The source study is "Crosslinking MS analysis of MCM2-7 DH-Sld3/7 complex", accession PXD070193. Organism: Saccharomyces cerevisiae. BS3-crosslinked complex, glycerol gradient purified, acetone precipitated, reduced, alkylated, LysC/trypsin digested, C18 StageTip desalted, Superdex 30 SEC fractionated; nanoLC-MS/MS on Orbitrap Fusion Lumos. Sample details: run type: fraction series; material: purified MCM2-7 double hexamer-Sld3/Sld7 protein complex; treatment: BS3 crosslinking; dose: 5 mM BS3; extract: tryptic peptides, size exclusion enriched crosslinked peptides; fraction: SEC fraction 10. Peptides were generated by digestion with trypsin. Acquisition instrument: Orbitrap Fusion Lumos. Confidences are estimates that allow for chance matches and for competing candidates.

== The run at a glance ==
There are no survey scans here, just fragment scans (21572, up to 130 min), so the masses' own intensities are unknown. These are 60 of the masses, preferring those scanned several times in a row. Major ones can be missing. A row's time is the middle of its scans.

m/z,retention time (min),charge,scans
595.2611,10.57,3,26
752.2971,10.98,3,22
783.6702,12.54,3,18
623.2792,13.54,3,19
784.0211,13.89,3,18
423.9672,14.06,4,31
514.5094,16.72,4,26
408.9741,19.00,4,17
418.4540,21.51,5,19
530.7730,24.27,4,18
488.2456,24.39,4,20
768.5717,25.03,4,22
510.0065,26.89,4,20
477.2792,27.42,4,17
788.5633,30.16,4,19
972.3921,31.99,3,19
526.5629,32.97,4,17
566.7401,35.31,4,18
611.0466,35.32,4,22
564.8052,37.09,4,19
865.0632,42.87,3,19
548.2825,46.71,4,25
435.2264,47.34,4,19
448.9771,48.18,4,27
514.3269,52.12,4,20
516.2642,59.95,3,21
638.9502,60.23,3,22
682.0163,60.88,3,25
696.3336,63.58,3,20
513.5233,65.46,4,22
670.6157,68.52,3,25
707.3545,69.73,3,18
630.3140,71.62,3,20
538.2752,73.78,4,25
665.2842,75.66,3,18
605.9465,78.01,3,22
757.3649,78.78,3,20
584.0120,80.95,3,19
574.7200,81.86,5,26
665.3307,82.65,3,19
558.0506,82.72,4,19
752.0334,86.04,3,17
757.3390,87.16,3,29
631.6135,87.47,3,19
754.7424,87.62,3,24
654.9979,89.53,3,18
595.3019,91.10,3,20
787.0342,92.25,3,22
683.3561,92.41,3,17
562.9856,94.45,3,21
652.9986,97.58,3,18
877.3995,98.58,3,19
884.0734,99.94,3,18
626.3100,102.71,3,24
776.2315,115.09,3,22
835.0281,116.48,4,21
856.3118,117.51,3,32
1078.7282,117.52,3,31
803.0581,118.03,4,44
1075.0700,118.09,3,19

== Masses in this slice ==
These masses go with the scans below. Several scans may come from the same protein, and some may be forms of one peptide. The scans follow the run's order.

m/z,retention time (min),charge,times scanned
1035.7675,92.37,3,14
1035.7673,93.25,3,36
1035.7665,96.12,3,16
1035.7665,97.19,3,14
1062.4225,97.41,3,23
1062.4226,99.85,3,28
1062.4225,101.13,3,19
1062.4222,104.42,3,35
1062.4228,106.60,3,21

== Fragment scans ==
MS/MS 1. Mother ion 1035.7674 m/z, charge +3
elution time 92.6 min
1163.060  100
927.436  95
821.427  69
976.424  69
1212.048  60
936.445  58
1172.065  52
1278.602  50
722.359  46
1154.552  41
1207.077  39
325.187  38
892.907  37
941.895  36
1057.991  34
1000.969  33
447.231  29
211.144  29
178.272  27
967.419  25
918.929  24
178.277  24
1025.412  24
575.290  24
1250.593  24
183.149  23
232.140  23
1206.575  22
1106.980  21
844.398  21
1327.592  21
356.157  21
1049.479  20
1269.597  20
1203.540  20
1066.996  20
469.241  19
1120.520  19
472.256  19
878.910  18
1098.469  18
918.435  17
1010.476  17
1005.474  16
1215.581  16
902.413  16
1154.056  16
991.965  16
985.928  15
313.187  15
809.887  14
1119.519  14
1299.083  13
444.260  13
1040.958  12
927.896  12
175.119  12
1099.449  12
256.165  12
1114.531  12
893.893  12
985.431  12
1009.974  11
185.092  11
Sequences that fit:
- AAIGSS[Phospho]PLNFPS[Phospho]SSQRQNS[Phospho]DVFQSQGR (confidence 35%)
- AAIGSS[Phospho]PLNFPSS[Phospho]SQRQNS[Phospho]DVFQSQGR (confidence 30%)
- AAIGS[Phospho]SPLNFPS[Phospho]SSQRQNS[Phospho]DVFQSQGR (confidence 10%)
- AAIGS[Phospho]SPLNFPSS[Phospho]SQRQNS[Phospho]DVFQSQGR (confidence 10%)
Annotation (first sequence): y1 at 175.119; y2 at 232.140; b3 at 256.165; b4 at 313.187; int(PLN) at 325.187; y4 at 447.231; b6-H3PO4 at 469.241; int(PLNF) at 472.256; y5 at 575.290; y6 at 722.359; y14-H3PO4^2 at 809.887; y7 at 821.427; y8-H2O at 918.435; y8 at 936.445; y17-H3PO4^2 at 985.431; y17-H3PO4^2 iso1 at 985.928; y9-H3PO4 at 1005.474; y17-H2O^2 at 1025.412; y18-NH3^2 at 1099.449; y10-H3PO4 at 1119.519; y10-H3PO4 iso1 at 1120.520

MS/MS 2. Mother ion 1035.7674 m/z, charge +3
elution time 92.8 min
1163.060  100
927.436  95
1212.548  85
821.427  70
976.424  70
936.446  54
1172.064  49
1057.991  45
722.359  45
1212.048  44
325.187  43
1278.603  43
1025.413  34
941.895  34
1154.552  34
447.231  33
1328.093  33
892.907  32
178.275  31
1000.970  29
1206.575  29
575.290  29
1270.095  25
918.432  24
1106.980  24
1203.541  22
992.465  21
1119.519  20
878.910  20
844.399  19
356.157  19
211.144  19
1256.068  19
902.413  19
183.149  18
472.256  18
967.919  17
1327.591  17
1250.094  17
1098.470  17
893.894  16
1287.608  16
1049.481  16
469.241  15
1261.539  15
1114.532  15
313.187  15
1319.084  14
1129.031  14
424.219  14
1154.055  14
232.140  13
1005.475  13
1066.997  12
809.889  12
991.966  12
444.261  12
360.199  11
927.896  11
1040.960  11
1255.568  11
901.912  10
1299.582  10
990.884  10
Sequences that fit:
- AAIGSSPLNFPS[Phospho]S[Phospho]SQRQNS[Phospho]DVFQSQGR (confidence 35%)
- AAIGSS[Phospho]PLNFPS[Phospho]SSQRQNS[Phospho]DVFQSQGR (confidence 15%)
- AAIGSS[Phospho]PLNFPSS[Phospho]SQRQNS[Phospho]DVFQSQGR (confidence 10%)
- AAIGS[Phospho]SPLNFPS[Phospho]SSQRQNS[Phospho]DVFQSQGR (confidence 5%)
Annotation (first sequence): y2 at 232.140; b4 at 313.187; int(PLN) at 325.187; y3 at 360.199; y4 at 447.231; b6-H2O at 469.241; int(PLNF) at 472.256; y5 at 575.290; y6 at 722.359; y14-H3PO4^2 at 809.889; y7 at 821.427; y8 at 936.446; y9-H3PO4 at 1005.475; y17-H3PO4^2 at 1025.413; y10-H3PO4 at 1119.519

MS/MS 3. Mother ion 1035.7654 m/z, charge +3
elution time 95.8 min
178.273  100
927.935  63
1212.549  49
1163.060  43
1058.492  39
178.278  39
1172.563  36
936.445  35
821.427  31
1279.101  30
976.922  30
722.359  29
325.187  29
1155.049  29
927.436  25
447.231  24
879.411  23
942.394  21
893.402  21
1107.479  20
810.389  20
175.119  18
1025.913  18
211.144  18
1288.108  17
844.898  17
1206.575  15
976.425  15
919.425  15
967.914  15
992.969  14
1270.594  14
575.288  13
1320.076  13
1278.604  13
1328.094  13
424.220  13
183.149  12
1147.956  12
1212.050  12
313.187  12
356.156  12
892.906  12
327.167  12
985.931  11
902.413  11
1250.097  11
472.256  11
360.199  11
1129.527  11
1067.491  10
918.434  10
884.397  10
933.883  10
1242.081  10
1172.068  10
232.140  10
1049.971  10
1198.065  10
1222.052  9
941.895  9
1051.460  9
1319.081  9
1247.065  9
Sequences that fit:
- AAIGS[Phospho]S[Phospho]PLNFPS[Phospho]SSQRQNSDVFQSQGR (confidence 10%)
- AAIGSS[Phospho]PLNFPSSS[Phospho]QRQNS[Phospho]DVFQSQGR (confidence 10%)
- AAIGSS[Phospho]PLNFPSS[Phospho]SQRQNS[Phospho]DVFQSQGR (confidence 5%)
- AAIGSS[Phospho]PLNFPSS[Phospho]S[Phospho]QRQNSDVFQSQGR (confidence 5%)
Annotation (first sequence): y1 at 175.119; y2 at 232.140; b4 at 313.187; y3 at 360.199; y4 at 447.231; y5 at 575.288; y6 at 722.359; y7 at 821.427; y8-NH3 at 919.425; y8 at 936.445

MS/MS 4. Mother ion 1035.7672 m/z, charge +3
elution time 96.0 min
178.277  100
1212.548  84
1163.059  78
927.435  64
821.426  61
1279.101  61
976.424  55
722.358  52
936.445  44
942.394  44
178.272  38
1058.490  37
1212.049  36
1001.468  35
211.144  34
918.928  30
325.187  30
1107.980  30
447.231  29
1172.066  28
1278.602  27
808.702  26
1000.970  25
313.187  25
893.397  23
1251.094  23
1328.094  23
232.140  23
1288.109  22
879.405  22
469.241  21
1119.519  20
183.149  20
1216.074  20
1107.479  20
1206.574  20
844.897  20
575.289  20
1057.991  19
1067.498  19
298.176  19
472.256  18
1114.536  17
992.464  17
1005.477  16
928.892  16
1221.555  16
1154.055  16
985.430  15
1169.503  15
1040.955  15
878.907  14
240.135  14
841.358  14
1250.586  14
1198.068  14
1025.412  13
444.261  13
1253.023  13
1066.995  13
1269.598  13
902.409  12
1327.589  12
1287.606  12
Sequences that fit:
- AAIGSS[Phospho]PLNFPSSS[Phospho]QRQNS[Phospho]DVFQSQGR (confidence 20%)
- AAIGSS[Phospho]PLNFPSS[Phospho]SQRQNS[Phospho]DVFQSQGR (confidence 20%)
- AAIGSS[Phospho]PLNFPS[Phospho]SSQRQNS[Phospho]DVFQSQGR (confidence 10%)
- AAIGS[Phospho]SPLNFPSSS[Phospho]QRQNS[Phospho]DVFQSQGR (confidence 10%)
Annotation (first sequence): y2 at 232.140; b4 at 313.187; int(PLN) at 325.187; y4 at 447.231; b6-H3PO4 at 469.241; int(PLNF) at 472.256; y5 at 575.289; y6 at 722.358; y7 at 821.426; y8 at 936.445; y17-H3PO4^2 at 985.430; y9-H3PO4 at 1005.477; y17-H2O^2 at 1025.412; y10-H3PO4 at 1119.519

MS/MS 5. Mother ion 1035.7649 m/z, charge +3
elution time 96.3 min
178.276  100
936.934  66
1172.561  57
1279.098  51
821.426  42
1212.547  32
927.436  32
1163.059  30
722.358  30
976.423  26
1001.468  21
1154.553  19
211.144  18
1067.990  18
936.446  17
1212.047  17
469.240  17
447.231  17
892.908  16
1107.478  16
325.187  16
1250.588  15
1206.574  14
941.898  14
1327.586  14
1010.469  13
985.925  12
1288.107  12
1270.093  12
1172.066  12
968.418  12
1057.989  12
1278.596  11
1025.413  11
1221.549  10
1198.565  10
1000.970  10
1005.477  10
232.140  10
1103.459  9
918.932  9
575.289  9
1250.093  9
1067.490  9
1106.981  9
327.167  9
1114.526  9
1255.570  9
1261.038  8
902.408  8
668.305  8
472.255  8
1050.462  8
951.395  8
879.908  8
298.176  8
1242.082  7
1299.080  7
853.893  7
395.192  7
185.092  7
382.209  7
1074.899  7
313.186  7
Sequences that fit:
- AAIGSSPLNFPS[Phospho]SS[Phospho]QRQNS[Phospho]DVFQSQGR (confidence 30%)
- AAIGSSPLNFPS[Phospho]S[Phospho]SQRQNS[Phospho]DVFQSQGR (confidence 30%)
- AAIGSSPLNFPSS[Phospho]S[Phospho]QRQNS[Phospho]DVFQSQGR (confidence 20%)
Annotation (first sequence): y2 at 232.140; b4 at 313.186; b5-H2O at 382.209; y4 at 447.231; b6-H2O at 469.240; y5 at 575.289; y6 at 722.358; y7 at 821.426; y8 at 936.446; y9-H3PO4 at 1005.477; y17-H3PO4^2 at 1025.413; y9 at 1103.459; y21-H3PO4^2 at 1261.038

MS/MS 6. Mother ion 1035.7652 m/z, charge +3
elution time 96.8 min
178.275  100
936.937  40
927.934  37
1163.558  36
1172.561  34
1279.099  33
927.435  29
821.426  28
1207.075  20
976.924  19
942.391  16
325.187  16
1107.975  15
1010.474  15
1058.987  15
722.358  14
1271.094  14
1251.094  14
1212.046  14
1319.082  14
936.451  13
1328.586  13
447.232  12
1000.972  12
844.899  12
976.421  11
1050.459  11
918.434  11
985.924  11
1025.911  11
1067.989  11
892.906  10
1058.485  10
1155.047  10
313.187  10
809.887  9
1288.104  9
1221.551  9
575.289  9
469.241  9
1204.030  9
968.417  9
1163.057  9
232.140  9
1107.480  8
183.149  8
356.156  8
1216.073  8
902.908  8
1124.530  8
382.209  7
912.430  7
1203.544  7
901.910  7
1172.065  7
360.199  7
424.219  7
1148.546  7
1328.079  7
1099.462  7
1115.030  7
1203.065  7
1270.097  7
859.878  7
Sequences that fit:
- AAIGSS[Phospho]PLNFPSS[Phospho]SQRQNS[Phospho]DVFQSQGR (confidence 15%)
- AAIGSS[Phospho]PLNFPSS[Phospho]S[Phospho]QRQNSDVFQSQGR (confidence 10%)
- AAIGSS[Phospho]PLNFPS[Phospho]SSQRQNS[Phospho]DVFQSQGR (confidence 10%)
- AAIGSSPLNFPS[Phospho]S[Phospho]SQRQNS[Phospho]DVFQSQGR (confidence 10%)
Annotation (first sequence): y2 at 232.140; b4 at 313.187; y3 at 360.199; b5-H2O at 382.209; y4 at 447.232; b6-H3PO4 at 469.241; y5 at 575.289; y6 at 722.358; y14-H3PO4^2 at 809.887; y7 at 821.426; y8 at 936.451; y17-NH3^2 at 1025.911

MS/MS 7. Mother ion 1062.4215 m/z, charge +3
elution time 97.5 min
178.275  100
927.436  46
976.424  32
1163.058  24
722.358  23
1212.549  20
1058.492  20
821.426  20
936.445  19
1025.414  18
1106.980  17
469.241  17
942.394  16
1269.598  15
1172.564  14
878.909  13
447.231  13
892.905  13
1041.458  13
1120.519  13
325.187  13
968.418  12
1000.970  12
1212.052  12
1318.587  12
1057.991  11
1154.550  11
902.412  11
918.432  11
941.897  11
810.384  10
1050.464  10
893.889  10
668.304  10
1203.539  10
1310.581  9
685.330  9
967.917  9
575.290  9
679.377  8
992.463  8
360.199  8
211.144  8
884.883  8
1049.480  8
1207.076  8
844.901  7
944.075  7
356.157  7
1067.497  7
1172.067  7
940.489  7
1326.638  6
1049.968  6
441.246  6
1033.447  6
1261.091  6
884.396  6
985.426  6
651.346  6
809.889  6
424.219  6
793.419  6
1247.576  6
Sequences that fit:
- AAIGSS[Phospho]PLNFPS[Phospho]S[Phospho]SQRQNS[Phospho]DVFQSQGR (confidence 40%)
- AAIGS[Phospho]SPLNFPS[Phospho]S[Phospho]SQRQNS[Phospho]DVFQSQGR (confidence 15%)
- AAIGSS[Phospho]PLNFPS[Phospho]S[Phospho]S[Phospho]QRQNSDVFQSQGR (confidence 15%)
- AAIGS[Phospho]SPLNFPS[Phospho]S[Phospho]S[Phospho]QRQNSDVFQSQGR (confidence 5%)
Annotation (first sequence): int(PLN) at 325.187; y3 at 360.199; y4 at 447.231; b6-H3PO4 at 469.241; y5 at 575.290; b8-H3PO4 at 679.377; y6 at 722.358; b9-H3PO4 at 793.419; y14-H3PO4^2 at 809.889; y14-H3PO4^2 iso1 at 810.384; y7 at 821.426; y8 at 936.445; b10-H3PO4 at 940.489; y17-H3PO4^2 at 1025.414; y11-H3PO4 at 1247.576

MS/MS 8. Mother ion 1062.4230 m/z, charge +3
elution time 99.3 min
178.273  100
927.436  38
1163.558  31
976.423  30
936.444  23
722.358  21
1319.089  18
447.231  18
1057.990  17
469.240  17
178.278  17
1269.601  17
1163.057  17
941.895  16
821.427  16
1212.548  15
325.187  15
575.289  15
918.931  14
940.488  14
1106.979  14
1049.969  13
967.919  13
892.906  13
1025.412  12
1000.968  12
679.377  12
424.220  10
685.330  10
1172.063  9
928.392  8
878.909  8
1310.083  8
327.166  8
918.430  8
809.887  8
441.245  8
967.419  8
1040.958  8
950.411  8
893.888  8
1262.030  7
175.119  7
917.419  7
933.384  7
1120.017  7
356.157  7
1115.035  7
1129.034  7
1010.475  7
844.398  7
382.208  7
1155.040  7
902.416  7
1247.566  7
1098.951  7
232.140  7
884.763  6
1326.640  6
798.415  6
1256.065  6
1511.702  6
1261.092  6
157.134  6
Sequences that fit:
- AAIGSS[Phospho]PLNFPS[Phospho]S[Phospho]SQRQNS[Phospho]DVFQSQGR (confidence 40%)
- AAIGSS[Phospho]PLNFPS[Phospho]S[Phospho]S[Phospho]QRQNSDVFQSQGR (confidence 15%)
- AAIGS[Phospho]SPLNFPS[Phospho]S[Phospho]SQRQNS[Phospho]DVFQSQGR (confidence 15%)
- AAIGSS[Phospho]PLNFPSS[Phospho]S[Phospho]QRQNS[Phospho]DVFQSQGR (confidence 10%)
Annotation (first sequence): y1 at 175.119; y2 at 232.140; int(PLN) at 325.187; b5-H2O at 382.208; y4 at 447.231; b6-H3PO4 at 469.240; y5 at 575.289; b8-H3PO4 at 679.377; y6 at 722.358; y14-H3PO4^2 at 809.887; y7 at 821.427; y8 at 936.444; b10-H3PO4 at 940.488; y17-H3PO4^2 at 1025.412; y18-H3PO4^2 at 1098.951; y11-H3PO4 at 1247.566

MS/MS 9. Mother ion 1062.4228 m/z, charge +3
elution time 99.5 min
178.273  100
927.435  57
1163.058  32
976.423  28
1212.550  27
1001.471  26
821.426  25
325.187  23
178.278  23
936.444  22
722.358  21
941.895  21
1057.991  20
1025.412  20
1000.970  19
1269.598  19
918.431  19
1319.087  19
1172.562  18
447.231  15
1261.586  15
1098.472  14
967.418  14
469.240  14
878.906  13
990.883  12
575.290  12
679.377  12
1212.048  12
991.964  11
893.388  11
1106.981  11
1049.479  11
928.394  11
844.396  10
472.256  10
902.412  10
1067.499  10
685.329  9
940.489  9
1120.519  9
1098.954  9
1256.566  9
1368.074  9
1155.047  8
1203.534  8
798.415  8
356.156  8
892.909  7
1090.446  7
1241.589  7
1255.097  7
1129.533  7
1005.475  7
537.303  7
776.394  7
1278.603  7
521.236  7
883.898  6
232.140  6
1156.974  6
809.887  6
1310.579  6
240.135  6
Sequences that fit:
- AAIGSS[Phospho]PLNFPS[Phospho]S[Phospho]SQRQNS[Phospho]DVFQSQGR (confidence 55%)
- AAIGS[Phospho]SPLNFPS[Phospho]S[Phospho]SQRQNS[Phospho]DVFQSQGR (confidence 20%)
- AAIGSS[Phospho]PLNFPS[Phospho]S[Phospho]S[Phospho]QRQNSDVFQSQGR (confidence 15%)
Annotation (first sequence): y2 at 232.140; int(PLN) at 325.187; y4 at 447.231; b6-H3PO4 at 469.240; int(PLNF) at 472.256; y5 at 575.290; b8-H3PO4 at 679.377; y6 at 722.358; y14-H3PO4^2 at 809.887; y7 at 821.426; y15-H3PO4^2 at 893.388; b10-H3PO4 at 940.489; y9-H3PO4 at 1005.475; y17-H3PO4^2 at 1025.412; y18-H3PO4^2 at 1098.954

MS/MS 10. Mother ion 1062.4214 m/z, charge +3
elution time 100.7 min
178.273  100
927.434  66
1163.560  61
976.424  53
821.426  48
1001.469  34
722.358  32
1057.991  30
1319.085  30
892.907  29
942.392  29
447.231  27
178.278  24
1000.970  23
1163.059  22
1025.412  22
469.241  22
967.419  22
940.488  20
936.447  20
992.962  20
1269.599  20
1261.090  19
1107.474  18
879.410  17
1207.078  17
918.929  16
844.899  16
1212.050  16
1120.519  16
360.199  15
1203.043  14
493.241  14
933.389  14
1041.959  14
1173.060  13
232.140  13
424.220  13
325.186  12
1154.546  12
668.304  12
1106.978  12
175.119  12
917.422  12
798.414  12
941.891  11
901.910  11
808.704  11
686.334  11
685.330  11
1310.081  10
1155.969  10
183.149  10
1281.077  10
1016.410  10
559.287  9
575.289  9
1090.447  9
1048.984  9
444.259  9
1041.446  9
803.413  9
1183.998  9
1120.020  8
Sequences that fit:
- AAIGSS[Phospho]PLNFPS[Phospho]SS[Phospho]QRQNS[Phospho]DVFQSQGR (confidence 15%)
- AAIGSS[Phospho]PLNFPS[Phospho]S[Phospho]SQRQNS[Phospho]DVFQSQGR (confidence 15%)
- AAIGSS[Phospho]PLNFPS[Phospho]S[Phospho]S[Phospho]QRQNSDVFQSQGR (confidence 15%)
- AAIGSS[Phospho]PLNFPSS[Phospho]S[Phospho]QRQNS[Phospho]DVFQSQGR (confidence 15%)
Annotation (first sequence): y1 at 175.119; y2 at 232.140; int(PLN) at 325.186; y3 at 360.199; y4 at 447.231; b6-H3PO4 at 469.241; y5 at 575.289; y6 at 722.358; y7-H2O at 803.413; y7 at 821.426; y8 at 936.447; b10-H3PO4 at 940.488; y17-H3PO4^2 at 1025.412; y19-H3PO4^2 at 1155.969

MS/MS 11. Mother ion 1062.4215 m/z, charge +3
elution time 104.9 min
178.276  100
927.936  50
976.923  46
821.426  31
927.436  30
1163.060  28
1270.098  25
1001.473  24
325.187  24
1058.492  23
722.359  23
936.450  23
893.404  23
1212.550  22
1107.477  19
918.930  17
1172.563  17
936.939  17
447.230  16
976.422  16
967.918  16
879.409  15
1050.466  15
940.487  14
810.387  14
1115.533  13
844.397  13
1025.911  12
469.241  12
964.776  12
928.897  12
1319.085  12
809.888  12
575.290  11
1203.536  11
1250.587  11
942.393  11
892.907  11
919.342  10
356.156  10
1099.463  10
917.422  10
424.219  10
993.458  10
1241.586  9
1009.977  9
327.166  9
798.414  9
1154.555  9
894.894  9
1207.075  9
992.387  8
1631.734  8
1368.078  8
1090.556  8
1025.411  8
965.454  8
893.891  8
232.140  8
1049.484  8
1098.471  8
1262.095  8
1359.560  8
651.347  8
Sequences that fit:
- AAIGSS[Phospho]PLNFPS[Phospho]S[Phospho]S[Phospho]QRQNSDVFQSQGR (confidence 30%)
- AAIGSS[Phospho]PLNFPS[Phospho]S[Phospho]SQRQNS[Phospho]DVFQSQGR (confidence 30%)
- AAIGS[Phospho]SPLNFPS[Phospho]S[Phospho]S[Phospho]QRQNSDVFQSQGR (confidence 10%)
- AAIGS[Phospho]SPLNFPS[Phospho]S[Phospho]SQRQNS[Phospho]DVFQSQGR (confidence 10%)
Annotation (first sequence): y2 at 232.140; y4 at 447.230; b6-H3PO4 at 469.241; y5 at 575.290; y6 at 722.359; y14-H3PO4^2 at 809.888; y14-H3PO4^2 iso1 at 810.387; y7 at 821.426; y8 at 936.450; b10-H3PO4 at 940.487; y17-H3PO4^2 at 1025.411; y17-H3PO4^2 iso1 at 1025.911

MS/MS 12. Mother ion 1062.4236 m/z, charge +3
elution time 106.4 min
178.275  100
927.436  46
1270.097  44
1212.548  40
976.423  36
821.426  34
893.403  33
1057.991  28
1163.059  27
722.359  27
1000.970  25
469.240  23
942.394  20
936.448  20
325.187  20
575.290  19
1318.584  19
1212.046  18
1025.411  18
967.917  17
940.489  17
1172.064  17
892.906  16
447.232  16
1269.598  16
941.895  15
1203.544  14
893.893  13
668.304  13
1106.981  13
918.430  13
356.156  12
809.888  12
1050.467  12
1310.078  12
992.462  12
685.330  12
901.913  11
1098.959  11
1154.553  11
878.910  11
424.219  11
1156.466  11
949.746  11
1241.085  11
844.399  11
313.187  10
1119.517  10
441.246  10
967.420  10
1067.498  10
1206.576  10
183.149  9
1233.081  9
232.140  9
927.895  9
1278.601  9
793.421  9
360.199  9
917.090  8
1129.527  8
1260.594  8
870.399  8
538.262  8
Sequences that fit:
- AAIGSS[Phospho]PLNFPS[Phospho]S[Phospho]SQRQNS[Phospho]DVFQSQGR (confidence 55%)
- AAIGS[Phospho]SPLNFPS[Phospho]S[Phospho]SQRQNS[Phospho]DVFQSQGR (confidence 20%)
- AAIGSS[Phospho]PLNFPS[Phospho]S[Phospho]S[Phospho]QRQNSDVFQSQGR (confidence 5%)
Annotation (first sequence): y2 at 232.140; b4 at 313.187; int(PLN) at 325.187; y3 at 360.199; y4 at 447.232; b6-H3PO4 at 469.240; y5 at 575.290; y6 at 722.359; b9-H3PO4 at 793.421; y14-H3PO4^2 at 809.888; y7 at 821.426; y8 at 936.448; b10-H3PO4 at 940.489; y17-H3PO4^2 at 1025.411; y10-H3PO4 at 1119.517

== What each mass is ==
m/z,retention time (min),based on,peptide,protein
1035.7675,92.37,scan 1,AAIGSS[Phospho]PLNFPS[Phospho]SSQRQNS[Phospho]DVFQSQGR (site uncertain),MCM4
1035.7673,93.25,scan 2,AAIGSSPLNFPS[Phospho]S[Phospho]SQRQNS[Phospho]DVFQSQGR (only a guess),"MCM4, if the peptide is right"
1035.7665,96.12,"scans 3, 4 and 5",AAIGSSPLNFPS[Phospho]SS[Phospho]QRQNS[Phospho]DVFQSQGR (only a guess),"MCM4, if the peptide is right"
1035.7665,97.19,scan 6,AAIGSS[Phospho]PLNFPSS[Phospho]SQRQNS[Phospho]DVFQSQGR (only a guess),"MCM4, if the peptide is right"
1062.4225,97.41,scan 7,AAIGSS[Phospho]PLNFPS[Phospho]S[Phospho]SQRQNS[Phospho]DVFQSQGR (only a guess),"MCM4, if the peptide is right"
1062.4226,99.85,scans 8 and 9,AAIGSS[Phospho]PLNFPS[Phospho]S[Phospho]SQRQNS[Phospho]DVFQSQGR (site uncertain),MCM4
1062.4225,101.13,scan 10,AAIGSS[Phospho]PLNFPS[Phospho]SS[Phospho]QRQNS[Phospho]DVFQSQGR (only a guess),"MCM4, if the peptide is right"
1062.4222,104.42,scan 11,AAIGSS[Phospho]PLNFPS[Phospho]S[Phospho]S[Phospho]QRQNSDVFQSQGR (site uncertain),MCM4
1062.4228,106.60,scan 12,AAIGSS[Phospho]PLNFPS[Phospho]S[Phospho]SQRQNS[Phospho]DVFQSQGR (site uncertain),MCM4